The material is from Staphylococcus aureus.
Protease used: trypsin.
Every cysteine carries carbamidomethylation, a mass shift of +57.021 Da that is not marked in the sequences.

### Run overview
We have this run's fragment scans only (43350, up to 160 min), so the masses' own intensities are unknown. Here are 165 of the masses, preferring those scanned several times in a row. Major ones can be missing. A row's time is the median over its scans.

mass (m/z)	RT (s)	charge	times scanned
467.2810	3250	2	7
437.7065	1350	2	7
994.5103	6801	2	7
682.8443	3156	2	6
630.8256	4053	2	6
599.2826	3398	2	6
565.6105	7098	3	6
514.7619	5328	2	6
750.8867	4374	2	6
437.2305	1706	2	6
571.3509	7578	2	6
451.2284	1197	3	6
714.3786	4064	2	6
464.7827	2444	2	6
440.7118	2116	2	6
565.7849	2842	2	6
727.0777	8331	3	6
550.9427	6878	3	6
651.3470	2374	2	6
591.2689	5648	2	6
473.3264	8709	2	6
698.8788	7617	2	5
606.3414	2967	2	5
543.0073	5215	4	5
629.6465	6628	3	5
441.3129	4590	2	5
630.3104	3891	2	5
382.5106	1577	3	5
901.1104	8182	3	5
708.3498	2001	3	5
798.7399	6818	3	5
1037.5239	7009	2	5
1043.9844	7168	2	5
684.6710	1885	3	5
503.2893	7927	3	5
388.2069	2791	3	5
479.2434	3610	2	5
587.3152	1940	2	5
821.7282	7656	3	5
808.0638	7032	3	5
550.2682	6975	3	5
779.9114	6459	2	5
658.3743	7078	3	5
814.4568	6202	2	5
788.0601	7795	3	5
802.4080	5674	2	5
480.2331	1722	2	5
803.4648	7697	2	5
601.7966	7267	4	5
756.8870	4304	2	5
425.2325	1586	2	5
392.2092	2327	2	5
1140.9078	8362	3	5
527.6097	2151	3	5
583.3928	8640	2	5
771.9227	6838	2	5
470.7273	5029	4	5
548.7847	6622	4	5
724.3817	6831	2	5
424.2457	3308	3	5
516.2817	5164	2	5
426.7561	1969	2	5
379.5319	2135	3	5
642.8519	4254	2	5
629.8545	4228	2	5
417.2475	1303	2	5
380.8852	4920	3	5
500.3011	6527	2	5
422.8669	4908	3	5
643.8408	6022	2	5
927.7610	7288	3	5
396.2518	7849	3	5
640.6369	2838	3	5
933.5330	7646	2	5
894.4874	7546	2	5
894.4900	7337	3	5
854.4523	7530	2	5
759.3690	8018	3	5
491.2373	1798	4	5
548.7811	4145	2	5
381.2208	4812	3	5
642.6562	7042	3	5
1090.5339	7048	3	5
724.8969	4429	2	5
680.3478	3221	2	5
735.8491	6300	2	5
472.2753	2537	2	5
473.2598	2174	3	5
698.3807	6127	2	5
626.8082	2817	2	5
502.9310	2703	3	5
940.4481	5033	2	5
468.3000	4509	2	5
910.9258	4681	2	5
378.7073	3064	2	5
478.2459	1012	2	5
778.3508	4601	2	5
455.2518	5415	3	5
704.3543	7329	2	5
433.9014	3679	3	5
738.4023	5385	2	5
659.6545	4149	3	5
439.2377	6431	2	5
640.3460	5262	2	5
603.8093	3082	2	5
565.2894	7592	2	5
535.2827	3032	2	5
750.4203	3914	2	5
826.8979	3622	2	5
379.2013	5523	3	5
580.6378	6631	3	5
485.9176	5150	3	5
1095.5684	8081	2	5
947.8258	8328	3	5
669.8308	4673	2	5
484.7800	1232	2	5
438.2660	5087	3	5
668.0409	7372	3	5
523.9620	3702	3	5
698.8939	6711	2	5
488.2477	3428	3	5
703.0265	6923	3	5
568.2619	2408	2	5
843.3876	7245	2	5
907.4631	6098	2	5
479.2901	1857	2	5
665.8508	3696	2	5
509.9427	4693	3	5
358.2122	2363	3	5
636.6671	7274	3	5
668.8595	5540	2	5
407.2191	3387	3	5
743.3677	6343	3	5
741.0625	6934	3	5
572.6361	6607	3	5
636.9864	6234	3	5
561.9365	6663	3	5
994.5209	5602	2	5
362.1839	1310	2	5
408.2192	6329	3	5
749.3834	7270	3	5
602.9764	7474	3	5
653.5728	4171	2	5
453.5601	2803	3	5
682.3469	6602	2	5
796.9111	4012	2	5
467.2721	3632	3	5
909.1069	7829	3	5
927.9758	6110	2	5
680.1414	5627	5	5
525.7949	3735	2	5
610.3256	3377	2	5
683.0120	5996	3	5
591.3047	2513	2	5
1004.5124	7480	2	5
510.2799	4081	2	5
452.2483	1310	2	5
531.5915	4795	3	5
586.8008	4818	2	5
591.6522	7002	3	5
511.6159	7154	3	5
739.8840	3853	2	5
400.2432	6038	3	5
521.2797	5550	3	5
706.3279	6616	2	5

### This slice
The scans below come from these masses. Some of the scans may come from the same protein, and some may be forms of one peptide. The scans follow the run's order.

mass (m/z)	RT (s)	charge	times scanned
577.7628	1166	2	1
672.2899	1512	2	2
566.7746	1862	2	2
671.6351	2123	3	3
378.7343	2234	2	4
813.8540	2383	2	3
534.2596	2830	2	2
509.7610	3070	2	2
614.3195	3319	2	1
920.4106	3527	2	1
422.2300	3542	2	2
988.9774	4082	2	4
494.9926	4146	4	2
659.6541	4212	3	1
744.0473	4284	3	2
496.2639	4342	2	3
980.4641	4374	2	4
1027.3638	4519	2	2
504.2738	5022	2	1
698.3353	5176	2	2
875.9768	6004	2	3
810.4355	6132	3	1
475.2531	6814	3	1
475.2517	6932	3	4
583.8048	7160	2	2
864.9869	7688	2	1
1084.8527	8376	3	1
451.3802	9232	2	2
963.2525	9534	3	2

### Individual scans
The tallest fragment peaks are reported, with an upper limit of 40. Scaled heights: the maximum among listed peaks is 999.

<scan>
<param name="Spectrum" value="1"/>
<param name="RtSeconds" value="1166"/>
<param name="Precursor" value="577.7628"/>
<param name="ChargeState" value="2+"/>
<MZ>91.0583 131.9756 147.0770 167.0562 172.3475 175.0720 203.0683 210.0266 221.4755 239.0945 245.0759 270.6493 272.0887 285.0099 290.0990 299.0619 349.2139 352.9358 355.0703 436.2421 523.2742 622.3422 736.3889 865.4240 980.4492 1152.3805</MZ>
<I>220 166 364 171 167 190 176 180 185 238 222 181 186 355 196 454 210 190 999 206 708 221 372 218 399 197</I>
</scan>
ID: SSDENVSSTTK - 0.99
Source protein: DNA translocase FtsK (EIH03_08750, A0AB37XTW3)
Ions assigned:
ion	m/z
y4	436.2421
y5	523.2742
y6	622.3422
y7	736.3889
y8	865.4240
y9	980.4492
b2	175.0720
b3	290.0990
b3-18	272.0887
a2	147.0770
SD internal	203.0683
DE internal	245.0759

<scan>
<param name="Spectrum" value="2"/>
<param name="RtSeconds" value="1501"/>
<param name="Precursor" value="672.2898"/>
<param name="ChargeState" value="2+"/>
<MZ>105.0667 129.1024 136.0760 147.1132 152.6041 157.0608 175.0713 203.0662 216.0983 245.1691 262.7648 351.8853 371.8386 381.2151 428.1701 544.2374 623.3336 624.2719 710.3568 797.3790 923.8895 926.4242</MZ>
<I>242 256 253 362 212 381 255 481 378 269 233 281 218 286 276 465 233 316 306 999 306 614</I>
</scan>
ID: SDSQESNTNAYK - 0.99
Source protein: DNA translocase FtsK (EIH03_08750, A0AB37XTW3)
Ions assigned:
ion	m/z
y1	147.1132
y3	381.2151
y6	710.3568
y7	797.3790
y8	926.4242
b2	203.0662
y1-18	129.1024
a2	175.0713
SQ internal	216.0983
Imm-Y	136.0760

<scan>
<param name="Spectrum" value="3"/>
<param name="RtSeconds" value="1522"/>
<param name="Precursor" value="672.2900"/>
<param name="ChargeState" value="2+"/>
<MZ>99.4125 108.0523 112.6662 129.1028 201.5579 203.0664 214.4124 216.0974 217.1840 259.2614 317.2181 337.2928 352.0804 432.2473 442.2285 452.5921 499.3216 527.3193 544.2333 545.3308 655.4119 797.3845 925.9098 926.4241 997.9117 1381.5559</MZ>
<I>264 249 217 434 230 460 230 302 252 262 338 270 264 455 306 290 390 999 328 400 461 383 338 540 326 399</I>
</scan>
The same precursor as scan 2 and at about the same time. Recurring here: that scan's b2, y7 and y8.
ID: SDSQESNTNAYK - 0.90
Source protein: DNA translocase FtsK (EIH03_08750, A0AB37XTW3)
Ions assigned:
ion	m/z
y7	797.3845
y8	926.4241
b2	203.0664
y1-18	129.1028

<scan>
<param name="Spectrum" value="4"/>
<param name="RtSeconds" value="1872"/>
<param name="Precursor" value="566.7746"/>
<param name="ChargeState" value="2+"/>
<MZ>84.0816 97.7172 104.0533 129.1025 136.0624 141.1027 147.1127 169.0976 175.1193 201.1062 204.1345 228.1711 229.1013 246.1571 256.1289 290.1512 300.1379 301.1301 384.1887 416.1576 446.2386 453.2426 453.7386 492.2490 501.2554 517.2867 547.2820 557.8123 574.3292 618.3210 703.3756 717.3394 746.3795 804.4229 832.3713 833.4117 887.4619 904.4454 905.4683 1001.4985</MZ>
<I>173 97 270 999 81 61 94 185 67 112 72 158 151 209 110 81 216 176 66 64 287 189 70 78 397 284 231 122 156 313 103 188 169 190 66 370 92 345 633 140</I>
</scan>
ID: MPASQATPSSR - 0.99
Source protein: DNA translocase FtsK (EIH03_08750, A0AB37XTW3)
Ions assigned:
ion	m/z
y1	175.1193
y4	446.2386
y5	547.2820
y6	618.3210
y7	746.3795
y8	833.4117
y9	904.4454
y10	1001.4985
y10^2	501.2554
b2	229.1013
b3	300.1379
y10-18^2	492.2490
a2	201.1062
PA-28 internal	141.1027
PA internal	169.0976
PAS internal	256.1289
PASQ internal	384.1887
Imm-M	104.0533
Likely co-fragmented peptide: VKTTEKAEAR (2+, m/z 566.82): b2 228.1711, y2 246.1571, y5 574.3292, y6 703.3756, y7 804.4229, y8 905.4683

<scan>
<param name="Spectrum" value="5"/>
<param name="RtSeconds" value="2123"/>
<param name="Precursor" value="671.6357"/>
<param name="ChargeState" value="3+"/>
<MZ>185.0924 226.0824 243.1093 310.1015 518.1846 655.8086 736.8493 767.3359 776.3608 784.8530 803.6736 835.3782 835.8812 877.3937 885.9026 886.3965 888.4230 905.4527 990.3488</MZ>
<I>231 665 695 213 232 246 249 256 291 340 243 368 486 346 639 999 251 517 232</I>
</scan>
ID: NQTTEEQNYSEQRGNSK - 0.90
Source protein: DNA translocase FtsK (EIH03_08750, A0AB37XTW3)
Ions assigned:
ion	m/z
y8	905.4527
y11^2	655.8086
y13^2	784.8530
y14^2	835.3782
y15^2	885.9026
b2	243.1093
y8-17	888.4230
y15-17^2	877.3937
b2-17	226.0824
y14^2 isotope	835.8812
y15^2 isotope	886.3965

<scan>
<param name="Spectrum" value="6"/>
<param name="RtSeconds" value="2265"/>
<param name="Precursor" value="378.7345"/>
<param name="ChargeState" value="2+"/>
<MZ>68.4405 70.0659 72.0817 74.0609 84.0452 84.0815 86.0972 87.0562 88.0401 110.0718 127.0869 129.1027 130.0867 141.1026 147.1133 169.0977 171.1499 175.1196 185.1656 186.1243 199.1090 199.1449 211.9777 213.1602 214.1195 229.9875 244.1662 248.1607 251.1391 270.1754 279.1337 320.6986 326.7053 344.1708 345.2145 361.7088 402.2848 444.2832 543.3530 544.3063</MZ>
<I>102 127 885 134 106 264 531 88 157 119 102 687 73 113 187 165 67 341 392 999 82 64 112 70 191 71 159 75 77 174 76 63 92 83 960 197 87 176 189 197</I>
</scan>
ID: NVVVPTK - 0.99
Source protein: Alpha/beta hydrolase (QU38_10090, A0AA40JM69)
Ions assigned:
ion	m/z
y1	147.1133
y2	248.1607
y3	345.2145
y4	444.2832
y5	543.3530
b2	214.1195
y1-18	129.1027
y1-17	130.0867
a1	87.0562
a2	186.1243
VV-28 internal	171.1499
PT internal	199.1090
VV internal	199.1449
Imm-P	70.0659
Imm-V	72.0817
Imm-T	74.0609
Imm-K-17	84.0815

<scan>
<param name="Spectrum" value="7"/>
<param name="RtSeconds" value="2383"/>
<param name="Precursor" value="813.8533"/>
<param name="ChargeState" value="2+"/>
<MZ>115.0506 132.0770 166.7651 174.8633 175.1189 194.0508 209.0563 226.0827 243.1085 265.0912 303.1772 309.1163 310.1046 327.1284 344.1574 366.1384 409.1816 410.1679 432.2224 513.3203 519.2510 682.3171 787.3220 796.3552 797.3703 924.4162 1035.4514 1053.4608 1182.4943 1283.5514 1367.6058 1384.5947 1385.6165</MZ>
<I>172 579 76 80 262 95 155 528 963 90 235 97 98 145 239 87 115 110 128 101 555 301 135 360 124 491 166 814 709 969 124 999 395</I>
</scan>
ID: NQTTEEQNYSEQR - 0.99
Source protein: DNA translocase FtsK (EIH03_08750, A0AB37XTW3)
Ions assigned:
ion	m/z
y1	175.1189
y2	303.1772
y3	432.2224
y4	519.2510
y5	682.3171
y6	796.3552
y7	924.4162
y8	1053.4608
y9	1182.4943
y10	1283.5514
y11	1384.5947
b2	243.1085
b3	344.1574
y8-18	1035.4514
b2-17	226.0827
b3-17	327.1284

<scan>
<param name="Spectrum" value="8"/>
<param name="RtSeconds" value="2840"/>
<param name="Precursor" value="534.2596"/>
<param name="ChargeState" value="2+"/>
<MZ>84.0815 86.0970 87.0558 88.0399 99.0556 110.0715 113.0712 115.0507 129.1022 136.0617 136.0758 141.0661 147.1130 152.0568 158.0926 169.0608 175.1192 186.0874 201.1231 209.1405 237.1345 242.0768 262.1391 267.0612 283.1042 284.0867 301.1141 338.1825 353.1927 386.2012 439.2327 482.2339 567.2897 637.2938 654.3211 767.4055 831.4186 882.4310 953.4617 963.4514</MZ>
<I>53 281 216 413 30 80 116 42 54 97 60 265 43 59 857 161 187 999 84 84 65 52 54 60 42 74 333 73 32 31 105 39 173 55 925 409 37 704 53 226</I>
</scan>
ID: NADISQTYR - 0.99
Source protein: Alpha/beta hydrolase (QU38_10090, A0AA40JM69)
Ions assigned:
ion	m/z
y1	175.1192
y2	338.1825
y3	439.2327
y4	567.2897
y5	654.3211
y6	767.4055
y7	882.4310
y8	953.4617
b2	186.0874
b3	301.1141
y5-17	637.2938
b2-17	169.0608
b3-18	283.1042
b3-17	284.0867
a1	87.0558
a2	158.0926
IS internal	201.1231
Imm-L/I	86.0970
Imm-D	88.0399
Imm-Y	136.0758

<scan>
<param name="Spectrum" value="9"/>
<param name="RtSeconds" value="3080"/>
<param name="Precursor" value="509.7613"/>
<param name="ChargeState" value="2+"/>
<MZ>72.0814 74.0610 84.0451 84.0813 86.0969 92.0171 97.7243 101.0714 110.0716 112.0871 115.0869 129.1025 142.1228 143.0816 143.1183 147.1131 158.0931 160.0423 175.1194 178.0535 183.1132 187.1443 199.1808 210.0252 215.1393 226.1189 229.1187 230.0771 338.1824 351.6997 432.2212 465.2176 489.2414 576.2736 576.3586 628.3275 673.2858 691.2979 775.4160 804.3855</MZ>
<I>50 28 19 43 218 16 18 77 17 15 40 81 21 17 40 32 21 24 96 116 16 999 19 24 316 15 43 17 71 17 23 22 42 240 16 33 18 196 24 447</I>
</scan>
ID: TILDSGGAER - 0.99
Source protein: DNA translocase FtsK (EIH03_08750, A0AB37XTW3)
Ions assigned:
ion	m/z
y1	175.1194
y4	432.2212
y5	489.2414
y6	576.2736
y7	691.2979
y8	804.3855
b2	215.1393
y1-17	158.0931
y7-18	673.2858
a1	74.0610
a2	187.1443
LD internal	229.1187
Imm-E-18	84.0451
Imm-L/I	86.0969
Imm-R-17	112.0871

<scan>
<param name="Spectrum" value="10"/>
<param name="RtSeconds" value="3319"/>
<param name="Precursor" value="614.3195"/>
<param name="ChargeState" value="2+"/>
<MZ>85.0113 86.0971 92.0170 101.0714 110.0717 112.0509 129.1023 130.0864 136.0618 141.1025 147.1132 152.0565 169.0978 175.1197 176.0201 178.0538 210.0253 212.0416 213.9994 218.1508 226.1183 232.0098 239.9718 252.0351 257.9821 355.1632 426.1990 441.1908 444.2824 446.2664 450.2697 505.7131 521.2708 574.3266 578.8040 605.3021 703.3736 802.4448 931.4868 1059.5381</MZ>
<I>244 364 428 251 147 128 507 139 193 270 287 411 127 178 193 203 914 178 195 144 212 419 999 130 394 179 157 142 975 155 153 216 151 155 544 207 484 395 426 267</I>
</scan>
ID: APQEVEQSIAR - 0.99
Source protein: DNA translocase FtsK (EIH03_08750, A0AB37XTW3)
Ions assigned:
ion	m/z
y1	175.1197
y4	446.2664
y5	574.3266
y6	703.3736
y7	802.4448
y8	931.4868
y9	1059.5381
y10^2	578.8040
b2	169.0978
b4	426.1990
y9-18^2	521.2708
a2	141.1025
PQE internal	355.1632
Imm-L/I	86.0971
Imm-Q	101.0714

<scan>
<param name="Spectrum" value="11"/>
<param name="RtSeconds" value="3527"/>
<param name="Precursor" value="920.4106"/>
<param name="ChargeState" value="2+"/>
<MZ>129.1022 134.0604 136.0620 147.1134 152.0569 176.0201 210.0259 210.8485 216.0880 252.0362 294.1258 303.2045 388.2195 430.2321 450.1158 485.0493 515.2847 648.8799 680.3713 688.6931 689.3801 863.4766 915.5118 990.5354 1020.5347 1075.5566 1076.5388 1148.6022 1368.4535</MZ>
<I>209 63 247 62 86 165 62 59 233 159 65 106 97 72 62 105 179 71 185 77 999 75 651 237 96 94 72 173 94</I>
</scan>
ID: unidentified

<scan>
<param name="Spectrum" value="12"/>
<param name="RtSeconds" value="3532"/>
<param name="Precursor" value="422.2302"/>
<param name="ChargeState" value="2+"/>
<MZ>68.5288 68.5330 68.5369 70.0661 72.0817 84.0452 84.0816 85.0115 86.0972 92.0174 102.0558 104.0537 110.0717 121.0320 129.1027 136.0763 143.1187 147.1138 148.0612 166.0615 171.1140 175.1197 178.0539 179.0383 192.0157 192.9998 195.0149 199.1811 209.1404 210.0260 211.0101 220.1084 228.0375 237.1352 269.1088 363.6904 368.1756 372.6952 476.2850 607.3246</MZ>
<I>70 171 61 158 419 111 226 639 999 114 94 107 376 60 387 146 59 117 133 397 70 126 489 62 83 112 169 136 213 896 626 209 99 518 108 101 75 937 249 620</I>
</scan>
ID: VHMTSLR - 0.95
Source protein: Response regulator transcription factor (GZ130_04555, A0ABD6JFP7)
Ions assigned:
ion	m/z
y1	175.1197
y4	476.2850
y5	607.3246
y6^2	372.6952
b2	237.1352
b3	368.1756
y6-18^2	363.6904
a2	209.1404
HM internal	269.1088
Imm-V	72.0817
Imm-L/I	86.0972
Imm-M	104.0537
Imm-H	110.0717

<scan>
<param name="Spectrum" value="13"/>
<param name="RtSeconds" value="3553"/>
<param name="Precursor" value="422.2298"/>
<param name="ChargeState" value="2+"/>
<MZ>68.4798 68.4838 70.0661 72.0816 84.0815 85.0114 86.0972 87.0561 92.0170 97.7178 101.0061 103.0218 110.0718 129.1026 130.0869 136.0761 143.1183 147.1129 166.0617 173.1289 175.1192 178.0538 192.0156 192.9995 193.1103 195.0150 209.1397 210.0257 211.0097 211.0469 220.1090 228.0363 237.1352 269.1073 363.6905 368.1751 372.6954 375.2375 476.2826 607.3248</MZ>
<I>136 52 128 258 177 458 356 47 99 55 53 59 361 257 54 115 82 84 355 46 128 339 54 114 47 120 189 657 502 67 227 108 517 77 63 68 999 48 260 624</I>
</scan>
The same precursor as scan 12 and at about the same time. The peaks in common include that scan's b2, b3, y1, y4, y5 and y6^2.
ID: VHMTSLR - 0.99
Source protein: Response regulator transcription factor (GZ130_04555, A0ABD6JFP7)
Ions assigned:
ion	m/z
y1	175.1192
y3	375.2375
y4	476.2826
y5	607.3248
y6^2	372.6954
b2	237.1352
b3	368.1751
y6-18^2	363.6905
a2	209.1397
HM internal	269.1073
Imm-V	72.0816
Imm-L/I	86.0972
Imm-H	110.0718

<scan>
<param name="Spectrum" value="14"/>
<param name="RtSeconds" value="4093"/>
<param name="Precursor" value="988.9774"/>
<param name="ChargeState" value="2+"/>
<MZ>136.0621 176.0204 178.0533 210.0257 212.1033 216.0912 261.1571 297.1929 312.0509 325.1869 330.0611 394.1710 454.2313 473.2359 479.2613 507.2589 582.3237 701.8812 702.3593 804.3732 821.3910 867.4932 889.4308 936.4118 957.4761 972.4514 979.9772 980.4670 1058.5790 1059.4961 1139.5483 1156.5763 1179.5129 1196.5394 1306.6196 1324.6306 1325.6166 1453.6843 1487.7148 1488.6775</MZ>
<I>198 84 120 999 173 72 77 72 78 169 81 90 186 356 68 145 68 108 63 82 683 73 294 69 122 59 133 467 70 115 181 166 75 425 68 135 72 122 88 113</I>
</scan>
ID: QAPNIEKPYDPNHPDNK - 0.99
Source protein: ATP-dependent zinc metalloprotease FtsH (ftsH, A0A0E7WS66)
Ions assigned:
ion	m/z
y2	261.1571
y4	473.2359
y7	821.3910
y8	936.4118
y10	1196.5394
y11	1324.6306
y12	1453.6843
y15^2	889.4308
b10	1156.5763
y7-17	804.3732
y10-17	1179.5129
y11-18	1306.6196
b4-17	394.1710
b5-17	507.2589
b10-17	1139.5483
b13-17	1487.7148
p-18^2	979.9772
p-17^2	980.4670
PN internal	212.1033
PNI internal	325.1869
PNIE internal	454.2313
PNIEK internal	582.3237

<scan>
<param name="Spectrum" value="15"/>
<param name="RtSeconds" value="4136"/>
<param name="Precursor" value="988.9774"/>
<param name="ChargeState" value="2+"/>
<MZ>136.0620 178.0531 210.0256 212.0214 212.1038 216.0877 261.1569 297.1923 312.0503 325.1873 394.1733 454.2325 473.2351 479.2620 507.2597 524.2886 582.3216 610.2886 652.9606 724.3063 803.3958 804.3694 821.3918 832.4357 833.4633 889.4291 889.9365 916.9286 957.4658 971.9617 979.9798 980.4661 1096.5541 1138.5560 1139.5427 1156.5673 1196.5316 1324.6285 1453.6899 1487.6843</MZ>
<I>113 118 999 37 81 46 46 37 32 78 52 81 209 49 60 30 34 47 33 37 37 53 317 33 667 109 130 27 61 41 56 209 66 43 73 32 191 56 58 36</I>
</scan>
Same precursor as scan 14. Shared peaks include scan 14's b10, y2, y4, y7, y10, y11, y12 and y15^2.
ID: QAPNIEKPYDPNHPDNK - 0.99
Source protein: ATP-dependent zinc metalloprotease FtsH (ftsH, A0A0E7WS66)
Ions assigned:
ion	m/z
y2	261.1569
y4	473.2351
y5	610.2886
y7	821.3918
y10	1196.5316
y11	1324.6285
y12	1453.6899
y15^2	889.4291
b5	524.2886
b10	1156.5673
y7-17	804.3694
b4-17	394.1733
b5-17	507.2597
b10-18	1138.5560
b10-17	1139.5427
b13-17	1487.6843
p-18^2	979.9798
p-17^2	980.4661
PNI internal	325.1873
PNIE internal	454.2325
PNIEK internal	582.3216
PYDPNH internal	724.3063
y15^2 isotope	889.9365

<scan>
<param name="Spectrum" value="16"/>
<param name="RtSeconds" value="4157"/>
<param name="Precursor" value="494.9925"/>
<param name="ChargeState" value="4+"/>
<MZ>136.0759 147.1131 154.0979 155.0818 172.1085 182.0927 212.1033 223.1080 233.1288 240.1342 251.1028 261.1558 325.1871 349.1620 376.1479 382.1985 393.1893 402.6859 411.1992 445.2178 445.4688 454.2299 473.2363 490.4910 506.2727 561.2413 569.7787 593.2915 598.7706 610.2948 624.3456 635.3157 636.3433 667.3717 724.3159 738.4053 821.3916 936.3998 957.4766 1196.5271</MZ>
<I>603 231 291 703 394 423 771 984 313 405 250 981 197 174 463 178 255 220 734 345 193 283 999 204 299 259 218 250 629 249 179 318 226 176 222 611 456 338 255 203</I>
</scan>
The same neutral mass as scan 14, at another charge. Recurring here: that scan's y2, y4, y7 and y10.
ID: QAPNIEKPYDPNHPDNK - 0.99
Source protein: ATP-dependent zinc metalloprotease FtsH (ftsH, A0A0E7WS66)
Ions assigned:
ion	m/z
y1	147.1131
y2	261.1558
y4	473.2363
y5	610.2948
y7	821.3916
y10	1196.5271
y10^2	598.7706
y15^3	593.2915
y15^4	445.2178
b4	411.1992
y7-17^2	402.6859
b2-18	182.0927
b4-18	393.1893
b5-18	506.2727
b6-18	635.3157
b10-18^2	569.7787
a2	172.1085
p-18^4	490.4910
PN internal	212.1033
PNI internal	325.1871
PNH internal	349.1620
PYD internal	376.1479
PNIE internal	454.2299
PNHPD internal	561.2413
Imm-Y	136.0759
y15^4 isotope	445.4688

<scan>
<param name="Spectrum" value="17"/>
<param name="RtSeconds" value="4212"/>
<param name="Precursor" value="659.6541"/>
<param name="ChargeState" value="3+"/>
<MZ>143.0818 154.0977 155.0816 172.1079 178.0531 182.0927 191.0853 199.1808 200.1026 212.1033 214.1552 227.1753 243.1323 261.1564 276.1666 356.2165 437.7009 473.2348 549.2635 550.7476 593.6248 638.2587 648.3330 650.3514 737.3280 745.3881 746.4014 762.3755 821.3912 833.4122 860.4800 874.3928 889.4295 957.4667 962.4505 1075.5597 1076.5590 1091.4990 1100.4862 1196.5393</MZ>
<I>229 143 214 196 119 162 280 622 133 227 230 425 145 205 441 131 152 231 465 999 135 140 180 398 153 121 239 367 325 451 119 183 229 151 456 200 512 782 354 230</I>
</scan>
The same neutral mass as scan 14, at another charge, but 2 min later. Recurring here: that scan's y2, y4, y7, y10 and y15^2.
ID: QAPNIEKPYDPNHPDNK - 0.90
Source protein: ATP-dependent zinc metalloprotease FtsH (ftsH, A0A0E7WS66)
Ions assigned:
ion	m/z
y2	261.1564
y4	473.2348
y7	821.3912
y10	1196.5393
y15^2	889.4295
b2	200.1026
b2-18	182.0927
a2	172.1079

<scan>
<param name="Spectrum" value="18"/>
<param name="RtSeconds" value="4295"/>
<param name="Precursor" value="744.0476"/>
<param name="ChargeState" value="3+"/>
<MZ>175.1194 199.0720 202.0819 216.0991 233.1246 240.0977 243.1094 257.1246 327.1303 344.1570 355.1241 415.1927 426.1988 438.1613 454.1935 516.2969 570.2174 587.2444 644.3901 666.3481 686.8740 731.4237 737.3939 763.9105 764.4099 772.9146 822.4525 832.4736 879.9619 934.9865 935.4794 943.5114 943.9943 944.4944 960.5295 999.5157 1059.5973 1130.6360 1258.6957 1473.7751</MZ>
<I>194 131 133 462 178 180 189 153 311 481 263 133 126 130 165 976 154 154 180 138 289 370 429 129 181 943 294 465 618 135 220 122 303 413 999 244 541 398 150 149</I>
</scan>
ID: TNQQDVATNQAVQTSKPMIR - 0.99
Source protein: DNA translocase FtsK (EIH03_08750, A0AB37XTW3)
Ions assigned:
ion	m/z
y1	175.1194
y4	516.2969
y5	644.3901
y6	731.4237
y7	832.4736
y8	960.5295
y9	1059.5973
y10	1130.6360
y11	1258.6957
y12^2	686.8740
y13	1473.7751
y13^2	737.3939
y14^2	772.9146
y15^2	822.4525
y16^2	879.9619
y17^2	943.9943
b2	216.0991
b3	344.1570
b5	587.2444
y8-17	943.5114
y14-18^2	763.9105
y14-17^2	764.4099
y17-18^2	934.9865
y17-17^2	935.4794
y18-17^2	999.5157
b2-17	199.0720
b3-17	327.1303
b5-17	570.2174
NQ internal	243.1094
QQ internal	257.1246
ATNQ internal	415.1927
y17^2 isotope	944.4944

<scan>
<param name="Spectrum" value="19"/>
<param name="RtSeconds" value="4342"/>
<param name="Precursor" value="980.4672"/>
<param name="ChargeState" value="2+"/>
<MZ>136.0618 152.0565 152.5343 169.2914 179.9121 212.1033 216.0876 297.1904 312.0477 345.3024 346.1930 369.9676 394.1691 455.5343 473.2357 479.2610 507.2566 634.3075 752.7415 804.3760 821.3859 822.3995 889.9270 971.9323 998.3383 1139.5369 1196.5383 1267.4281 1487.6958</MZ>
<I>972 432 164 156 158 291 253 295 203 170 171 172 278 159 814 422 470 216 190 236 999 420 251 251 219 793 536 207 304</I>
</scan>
Against scan 14, the neutral mass is about 17.02 Da lighter. Recurring here: that scan's y4, y7 and y10. Moved by the same mass: that scan's b10 to 1139.5369.
ID: (pyro)-QAPNIEKPYDPNHPDNK - 0.90
Source protein: ATP-dependent zinc metalloprotease FtsH (ftsH, A0A0E7WS66)
Ions assigned:
ion	m/z
y4	473.2357
y7	821.3859
y10	1196.5383
b4	394.1691
b5	507.2566
b10	1139.5369
b13	1487.6958
y7-17	804.3760
a5	479.2610
PN internal	212.1033

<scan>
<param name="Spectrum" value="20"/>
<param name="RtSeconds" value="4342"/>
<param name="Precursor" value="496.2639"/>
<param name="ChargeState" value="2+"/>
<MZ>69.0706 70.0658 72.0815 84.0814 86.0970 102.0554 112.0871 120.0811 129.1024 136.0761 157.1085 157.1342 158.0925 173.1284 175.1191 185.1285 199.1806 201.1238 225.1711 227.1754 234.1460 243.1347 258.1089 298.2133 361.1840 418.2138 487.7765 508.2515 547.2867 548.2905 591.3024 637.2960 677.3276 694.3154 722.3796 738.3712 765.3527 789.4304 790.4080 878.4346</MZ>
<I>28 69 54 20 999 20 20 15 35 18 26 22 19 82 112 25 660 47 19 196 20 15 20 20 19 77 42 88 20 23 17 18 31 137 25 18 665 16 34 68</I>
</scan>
ID: IIAGEFGER - 0.99
Source protein: Alpha/beta hydrolase (QU38_10090, A0AA40JM69)
Ions assigned:
ion	m/z
y1	175.1191
y3	361.1840
y4	508.2515
y5	637.2960
y6	694.3154
y7	765.3527
y8	878.4346
b2	227.1754
b3	298.2133
y1-18	157.1085
y1-17	158.0925
a2	199.1806
IA-28 internal	157.1342
IA internal	185.1285
AGE internal	258.1089
Imm-L/I	86.0970
Imm-E	102.0554
Imm-R-17	112.0871
Imm-F	120.0811

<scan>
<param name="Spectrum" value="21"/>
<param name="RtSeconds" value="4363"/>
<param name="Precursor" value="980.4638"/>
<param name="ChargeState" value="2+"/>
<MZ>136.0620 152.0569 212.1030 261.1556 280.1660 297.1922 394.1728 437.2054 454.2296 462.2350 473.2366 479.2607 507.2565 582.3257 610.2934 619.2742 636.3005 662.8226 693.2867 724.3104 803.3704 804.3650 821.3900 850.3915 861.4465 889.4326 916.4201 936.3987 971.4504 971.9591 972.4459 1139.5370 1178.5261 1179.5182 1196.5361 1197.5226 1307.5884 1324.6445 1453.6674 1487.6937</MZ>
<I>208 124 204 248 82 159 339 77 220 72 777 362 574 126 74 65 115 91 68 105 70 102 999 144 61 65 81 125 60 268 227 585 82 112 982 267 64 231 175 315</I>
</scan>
The same precursor as scan 19 and at about the same time. Recurring here: that scan's b4, b5, b10, b13, y4, y7 and y10.
ID: (pyro)-QAPNIEKPYDPNHPDNK - 0.99
Source protein: ATP-dependent zinc metalloprotease FtsH (ftsH, A0A0E7WS66)
Ions assigned:
ion	m/z
y2	261.1556
y4	473.2366
y5	610.2934
y7	821.3900
y10	1196.5361
y11^2	662.8226
y12	1453.6674
y15^2	889.4326
b4	394.1728
b5	507.2565
b6	636.3005
b8	861.4465
b10	1139.5370
b13	1487.6937
b15^2	850.3915
y7-17	804.3650
y10-18	1178.5261
y10-17	1179.5182
b6-17	619.2742
a5	479.2607
p-18^2	971.4504
p-17^2	971.9591
PN internal	212.1030
PNIE internal	454.2296
PNIEK internal	582.3257
PYDPNH internal	724.3104

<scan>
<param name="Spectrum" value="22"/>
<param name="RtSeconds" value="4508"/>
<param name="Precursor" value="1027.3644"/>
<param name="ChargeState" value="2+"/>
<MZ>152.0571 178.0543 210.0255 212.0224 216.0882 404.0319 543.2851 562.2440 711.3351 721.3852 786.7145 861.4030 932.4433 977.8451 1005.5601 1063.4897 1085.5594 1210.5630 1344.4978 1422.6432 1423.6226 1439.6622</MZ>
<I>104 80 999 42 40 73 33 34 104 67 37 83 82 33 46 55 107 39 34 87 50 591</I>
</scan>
ID: no peptide assigned

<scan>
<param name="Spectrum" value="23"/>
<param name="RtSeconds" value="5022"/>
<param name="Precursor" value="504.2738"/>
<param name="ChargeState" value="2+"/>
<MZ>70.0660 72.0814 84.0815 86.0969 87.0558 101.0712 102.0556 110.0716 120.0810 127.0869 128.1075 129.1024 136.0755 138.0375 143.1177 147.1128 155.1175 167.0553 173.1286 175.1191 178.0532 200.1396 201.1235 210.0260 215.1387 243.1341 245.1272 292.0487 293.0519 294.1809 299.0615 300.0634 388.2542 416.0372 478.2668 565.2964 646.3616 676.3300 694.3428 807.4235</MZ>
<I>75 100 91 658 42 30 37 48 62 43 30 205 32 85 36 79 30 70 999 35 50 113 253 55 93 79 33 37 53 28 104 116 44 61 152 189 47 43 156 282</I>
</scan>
ID: SIIESPSFK - 0.99
Source protein: DNA translocase FtsK (EIH03_08750, A0AB37XTW3)
Ions assigned:
ion	m/z
y1	147.1128
y2	294.1809
y4	478.2668
y5	565.2964
y6	694.3428
y7	807.4235
b2	201.1235
y1-18	129.1024
y6-18	676.3300
a2	173.1286
IE-28 internal	215.1387
IE internal	243.1341
Imm-P	70.0660
Imm-K-17	84.0815
Imm-L/I	86.0969
Imm-E	102.0556
Imm-F	120.0810

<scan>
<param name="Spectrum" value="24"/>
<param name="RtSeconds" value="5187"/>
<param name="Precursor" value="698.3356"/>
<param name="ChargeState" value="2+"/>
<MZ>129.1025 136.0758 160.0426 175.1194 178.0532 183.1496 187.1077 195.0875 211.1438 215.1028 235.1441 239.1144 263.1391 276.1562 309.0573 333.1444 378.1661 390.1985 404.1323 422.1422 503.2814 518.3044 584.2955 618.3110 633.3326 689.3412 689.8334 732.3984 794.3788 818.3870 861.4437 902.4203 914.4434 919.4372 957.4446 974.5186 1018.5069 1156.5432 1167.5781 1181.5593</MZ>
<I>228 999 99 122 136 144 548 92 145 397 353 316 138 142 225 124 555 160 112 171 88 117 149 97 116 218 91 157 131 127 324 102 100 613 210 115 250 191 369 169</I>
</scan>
ID: DVYVTEADLNKE - 0.99
Source protein: DNA translocase FtsK (EIH03_08750, A0AB37XTW3)
Ions assigned:
ion	m/z
y2	276.1562
y3	390.1985
y4	503.2814
y5	618.3110
y6	689.3412
y7	818.3870
y8	919.4372
y9	1018.5069
y10	1181.5593
b2	215.1028
b3	378.1661
y8-17	902.4203
a2	187.1077
VY-28 internal	235.1441
VY internal	263.1391
Imm-Y	136.0758

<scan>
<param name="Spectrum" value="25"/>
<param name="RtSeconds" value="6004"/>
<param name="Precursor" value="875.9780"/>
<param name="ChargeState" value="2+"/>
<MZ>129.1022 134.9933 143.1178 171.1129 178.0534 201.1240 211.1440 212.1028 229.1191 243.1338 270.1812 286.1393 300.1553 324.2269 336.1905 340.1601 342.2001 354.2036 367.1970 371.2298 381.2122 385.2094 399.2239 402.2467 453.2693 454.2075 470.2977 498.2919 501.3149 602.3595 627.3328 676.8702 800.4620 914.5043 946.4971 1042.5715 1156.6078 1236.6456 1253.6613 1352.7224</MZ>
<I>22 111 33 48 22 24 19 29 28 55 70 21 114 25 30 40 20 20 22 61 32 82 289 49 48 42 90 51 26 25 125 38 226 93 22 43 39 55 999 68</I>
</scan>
ID: VGIEVPNQNPTTVNLR - 0.99
Source protein: DNA translocase FtsK (EIH03_08750, A0AB37XTW3)
Ions assigned:
ion	m/z
y3	402.2467
y4	501.3149
y5	602.3595
y7	800.4620
y8	914.5043
y9	1042.5715
y10	1156.6078
y11	1253.6613
y11^2	627.3328
y12	1352.7224
y12^2	676.8702
b3	270.1812
b4	399.2239
b5	498.2919
b4-18	381.2122
a2	129.1022
a4	371.2298
a5	470.2977
GI-28 internal	143.1178
GI internal	171.1129
TV internal	201.1240
PN internal	212.1028
EV internal	229.1191
IE internal	243.1338
GIE internal	300.1553
PNQ internal	340.1601
IEV internal	342.2001
PNQN internal	454.2075

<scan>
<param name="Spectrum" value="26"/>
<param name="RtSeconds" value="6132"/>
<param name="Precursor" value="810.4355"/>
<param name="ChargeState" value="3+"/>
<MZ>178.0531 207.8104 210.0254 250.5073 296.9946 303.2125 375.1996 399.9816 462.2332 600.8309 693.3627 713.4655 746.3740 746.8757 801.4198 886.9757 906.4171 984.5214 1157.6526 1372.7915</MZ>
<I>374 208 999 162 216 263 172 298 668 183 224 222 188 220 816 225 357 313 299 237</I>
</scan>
ID: not identified

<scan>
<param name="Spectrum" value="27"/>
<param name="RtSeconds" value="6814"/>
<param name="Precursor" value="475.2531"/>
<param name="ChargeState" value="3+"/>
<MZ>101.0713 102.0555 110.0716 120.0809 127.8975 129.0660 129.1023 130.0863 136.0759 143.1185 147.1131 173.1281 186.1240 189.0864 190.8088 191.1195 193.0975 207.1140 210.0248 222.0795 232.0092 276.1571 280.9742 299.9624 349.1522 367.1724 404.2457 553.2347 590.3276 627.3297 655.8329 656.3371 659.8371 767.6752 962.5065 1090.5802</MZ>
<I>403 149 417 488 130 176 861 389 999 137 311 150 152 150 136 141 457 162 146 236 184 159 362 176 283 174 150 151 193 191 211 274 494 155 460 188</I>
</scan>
ID: IGYQMLQWKEK - 0.99
Source protein: Response regulator transcription factor (GZ130_04555, A0ABD6JFP7)
Ions assigned:
ion	m/z
y1	147.1131
y2	276.1571
y3	404.2457
y4	590.3276
y7	962.5065
y8	1090.5802
y9^2	627.3297
y10^2	655.8329
y1-18	129.1023
y1-17	130.0863
a2	143.1185
GYQ internal	349.1522
Imm-Q	101.0713
Imm-E	102.0555
Imm-Y	136.0759
y10^2 isotope	656.3371

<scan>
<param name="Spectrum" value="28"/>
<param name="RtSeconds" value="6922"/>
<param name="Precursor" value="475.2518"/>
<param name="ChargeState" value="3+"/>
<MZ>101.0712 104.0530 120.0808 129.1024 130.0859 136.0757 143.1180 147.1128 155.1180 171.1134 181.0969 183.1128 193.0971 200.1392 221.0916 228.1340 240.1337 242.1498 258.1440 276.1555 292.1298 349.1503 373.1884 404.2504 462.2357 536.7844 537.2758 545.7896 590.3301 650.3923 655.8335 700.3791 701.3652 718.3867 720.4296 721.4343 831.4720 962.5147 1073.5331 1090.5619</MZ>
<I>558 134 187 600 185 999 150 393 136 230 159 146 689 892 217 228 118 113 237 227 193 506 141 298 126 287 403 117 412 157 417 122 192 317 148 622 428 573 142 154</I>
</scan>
Same precursor as scan 27, but 2 min later. Shared peaks include that scan's y1, y2, y3, y4, y7, y8 and y10^2.
ID: IGYQMLQWKEK - 0.99
Source protein: Response regulator transcription factor (GZ130_04555, A0ABD6JFP7)
Ions assigned:
ion	m/z
y1	147.1128
y2	276.1555
y3	404.2504
y4	590.3301
y5	718.3867
y6	831.4720
y7	962.5147
y8	1090.5619
y8^2	545.7896
y10^2	655.8335
b2	171.1134
b4	462.2357
y1-18	129.1024
y1-17	130.0859
y2-18	258.1440
y5-18	700.3791
y5-17	701.3652
y8-18^2	536.7844
y8-17^2	537.2758
a2	143.1180
GY-28 internal	193.0971
GY internal	221.0916
LQ internal	242.1498
YQ internal	292.1298
GYQ internal	349.1503
QML internal	373.1884
Imm-Q	101.0712
Imm-M	104.0530
Imm-Y	136.0757

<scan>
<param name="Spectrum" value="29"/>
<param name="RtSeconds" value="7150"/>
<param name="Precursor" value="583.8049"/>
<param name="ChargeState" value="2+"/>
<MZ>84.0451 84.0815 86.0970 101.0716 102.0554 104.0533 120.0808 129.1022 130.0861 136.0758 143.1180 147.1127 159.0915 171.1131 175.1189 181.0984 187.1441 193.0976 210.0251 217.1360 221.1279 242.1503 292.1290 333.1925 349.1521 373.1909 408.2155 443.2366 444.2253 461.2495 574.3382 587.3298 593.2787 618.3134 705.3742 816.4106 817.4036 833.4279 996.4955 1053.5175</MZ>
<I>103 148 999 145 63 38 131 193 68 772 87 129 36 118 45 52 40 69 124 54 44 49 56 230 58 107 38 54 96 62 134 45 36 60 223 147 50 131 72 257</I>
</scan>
Relative to scan 28, this peptide measures about 257.14 Da lighter. Recurring here: that scan's b2 and y1. Moved by the same mass: scan 28's y4 to 333.1925 (y2 here), y5 to 461.2495 (y3 here), y6 to 574.3382 (y4 here), y7 to 705.3742 (y5 here), y8 to 833.4279 (y6 here).
ID: IGYQMLQWK - 0.99
Source protein: Response regulator transcription factor (GZ130_04555, A0ABD6JFP7)
Ions assigned:
ion	m/z
y1	147.1127
y2	333.1925
y3	461.2495
y4	574.3382
y5	705.3742
y6	833.4279
y7	996.4955
y8	1053.5175
b2	171.1131
b5	593.2787
y1-18	129.1022
y1-17	130.0861
y3-18	443.2366
b4-18	444.2253
b7-18	816.4106
a2	143.1180
LQ internal	242.1503
YQ internal	292.1290
GYQ internal	349.1521
QML internal	373.1909
Imm-Q-17	84.0451
Imm-K-17	84.0815
Imm-L/I	86.0970
Imm-Q	101.0716
Imm-M	104.0533
Imm-Y	136.0758
Imm-W	159.0915

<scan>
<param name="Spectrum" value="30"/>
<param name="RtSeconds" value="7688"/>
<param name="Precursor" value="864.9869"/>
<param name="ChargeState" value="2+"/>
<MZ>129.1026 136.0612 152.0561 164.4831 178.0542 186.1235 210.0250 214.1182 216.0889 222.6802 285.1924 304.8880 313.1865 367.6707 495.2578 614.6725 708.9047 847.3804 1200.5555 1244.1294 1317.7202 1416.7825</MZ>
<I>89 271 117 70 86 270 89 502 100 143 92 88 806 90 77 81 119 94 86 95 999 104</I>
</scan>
Compared with scan 6, the neutral mass is about 972.50 Da heavier. Shared peaks include scan 6's b2. Moved by the same mass: scan 6's y3 to 1317.7202 (y12 here), y4 to 1416.7825 (y13 here).
ID: NVVVPTKIIAGEFGER - 0.60
Source protein: Alpha/beta hydrolase (QU38_10090, A0AA40JM69), if the peptide is right
Ions assigned:
ion	m/z
y12	1317.7202
y13	1416.7825
b2	214.1182
b3	313.1865
a2	186.1235
a3	285.1924

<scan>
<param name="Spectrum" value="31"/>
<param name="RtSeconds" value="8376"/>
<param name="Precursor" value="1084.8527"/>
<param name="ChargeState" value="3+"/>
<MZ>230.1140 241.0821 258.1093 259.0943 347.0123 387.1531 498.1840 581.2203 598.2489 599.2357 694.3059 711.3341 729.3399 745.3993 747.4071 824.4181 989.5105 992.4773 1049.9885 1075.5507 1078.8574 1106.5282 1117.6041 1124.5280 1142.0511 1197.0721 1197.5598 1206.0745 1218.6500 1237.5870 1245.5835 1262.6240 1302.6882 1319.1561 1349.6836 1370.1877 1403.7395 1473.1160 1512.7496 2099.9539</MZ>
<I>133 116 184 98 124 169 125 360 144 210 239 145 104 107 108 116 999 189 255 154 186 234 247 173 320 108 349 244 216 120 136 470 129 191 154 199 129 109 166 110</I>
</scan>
ID: QEEQTIIQALDNGANDYMTKPFNVDELR - 0.99
Source protein: Response regulator transcription factor (GZ130_04555, A0ABD6JFP7)
Ions assigned:
ion	m/z
y8	989.5105
y9	1117.6041
y10	1218.6500
y11	1349.6836
y12	1512.7496
y17^2	992.4773
y18^2	1049.9885
y19^2	1106.5282
y20^2	1142.0511
y21^2	1206.0745
y22^2	1262.6240
y23^2	1319.1561
b2	258.1093
b3	387.1531
b6	729.3399
y21-18^2	1197.0721
y21-17^2	1197.5598
b2-17	241.0821
b4-17	498.1840
b5-18	598.2489
b5-17	599.2357
b6-18	711.3341
b7-18	824.4181
b22-18^2	1245.5835
a2	230.1140
p-18^3	1078.8574
EE internal	259.0943

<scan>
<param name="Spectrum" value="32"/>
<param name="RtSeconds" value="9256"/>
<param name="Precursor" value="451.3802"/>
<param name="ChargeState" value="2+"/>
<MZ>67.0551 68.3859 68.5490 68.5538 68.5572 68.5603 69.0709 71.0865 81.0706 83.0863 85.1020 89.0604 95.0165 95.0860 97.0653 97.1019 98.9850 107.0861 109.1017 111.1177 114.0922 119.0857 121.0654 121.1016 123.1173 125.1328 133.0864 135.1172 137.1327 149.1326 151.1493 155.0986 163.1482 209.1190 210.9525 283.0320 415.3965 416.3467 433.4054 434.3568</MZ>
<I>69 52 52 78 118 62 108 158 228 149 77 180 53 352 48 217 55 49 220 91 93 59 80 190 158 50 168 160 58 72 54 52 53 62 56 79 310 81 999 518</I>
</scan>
ID: unknown

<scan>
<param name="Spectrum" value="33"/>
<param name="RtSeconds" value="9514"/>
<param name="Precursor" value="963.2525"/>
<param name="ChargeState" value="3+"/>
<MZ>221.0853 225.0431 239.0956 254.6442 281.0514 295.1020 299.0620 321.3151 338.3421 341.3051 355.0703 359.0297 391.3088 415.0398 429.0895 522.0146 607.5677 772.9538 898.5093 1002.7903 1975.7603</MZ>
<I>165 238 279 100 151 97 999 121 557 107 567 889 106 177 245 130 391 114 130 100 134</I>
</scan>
ID: none found

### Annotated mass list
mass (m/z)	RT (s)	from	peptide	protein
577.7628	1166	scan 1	SSDENVSSTTK	DNA translocase FtsK (A0AB37XTW3)
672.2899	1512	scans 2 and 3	SDSQESNTNAYK	DNA translocase FtsK (A0AB37XTW3)
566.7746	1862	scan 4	MPASQATPSSR	DNA translocase FtsK (A0AB37XTW3)
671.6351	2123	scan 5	NQTTEEQNYSEQRGNSK	DNA translocase FtsK (A0AB37XTW3)
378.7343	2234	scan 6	NVVVPTK	Alpha/beta hydrolase (A0AA40JM69)
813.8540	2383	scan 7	NQTTEEQNYSEQR	DNA translocase FtsK (A0AB37XTW3)
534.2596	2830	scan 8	NADISQTYR	Alpha/beta hydrolase (A0AA40JM69)
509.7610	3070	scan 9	TILDSGGAER	DNA translocase FtsK (A0AB37XTW3)
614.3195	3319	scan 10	APQEVEQSIAR	DNA translocase FtsK (A0AB37XTW3)
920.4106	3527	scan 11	unknown	-
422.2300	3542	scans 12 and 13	VHMTSLR	Response regulator transcription factor (A0ABD6JFP7)
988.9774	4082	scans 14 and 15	QAPNIEKPYDPNHPDNK	ftsH
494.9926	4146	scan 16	QAPNIEKPYDPNHPDNK	ftsH
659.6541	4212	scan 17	QAPNIEKPYDPNHPDNK	ftsH
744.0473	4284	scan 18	TNQQDVATNQAVQTSKPMIR	DNA translocase FtsK (A0AB37XTW3)
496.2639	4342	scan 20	IIAGEFGER	Alpha/beta hydrolase (A0AA40JM69)
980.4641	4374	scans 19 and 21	(pyro)-QAPNIEKPYDPNHPDNK	ftsH
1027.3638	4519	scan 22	unknown	-
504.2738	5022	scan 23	SIIESPSFK	DNA translocase FtsK (A0AB37XTW3)
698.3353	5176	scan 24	DVYVTEADLNKE	DNA translocase FtsK (A0AB37XTW3)
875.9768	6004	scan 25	VGIEVPNQNPTTVNLR	DNA translocase FtsK (A0AB37XTW3)
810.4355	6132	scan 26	unknown	-
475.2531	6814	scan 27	IGYQMLQWKEK	Response regulator transcription factor (A0ABD6JFP7)
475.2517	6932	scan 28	IGYQMLQWKEK	Response regulator transcription factor (A0ABD6JFP7)
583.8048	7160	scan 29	IGYQMLQWK	Response regulator transcription factor (A0ABD6JFP7)
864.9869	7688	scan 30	NVVVPTKIIAGEFGER (uncertain)	Alpha/beta hydrolase (A0AA40JM69), if the peptide is right
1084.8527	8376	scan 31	QEEQTIIQALDNGANDYMTKPFNVDELR	Response regulator transcription factor (A0ABD6JFP7)
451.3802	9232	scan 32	unknown	-
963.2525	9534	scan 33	unknown	-

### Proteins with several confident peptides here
- Scans 1, 2, 3, 4, 5, 7, 9, 10, 18, 23, 24 and 25: 11 peptides of DNA translocase FtsK (EIH03_08750, A0AB37XTW3). These scans cover residues 103-119, 253-263, 650-672, 790-809, 908-932, 1079-1089, 1137-1146 and 1263-1274 of its 1274 residues.
- Scans 6, 8 and 20: 3 peptides of Alpha/beta hydrolase (QU38_10090, A0AA40JM69). These scans cover residues 189-213 of its 266 residues. Scan 30 may belong here too.
- Scans 12, 13, 27, 28, 29 and 31: 4 peptides of Response regulator transcription factor (GZ130_04555, A0ABD6JFP7). These scans cover residues 83-110, 195-201 and 221-231 of its 231 residues.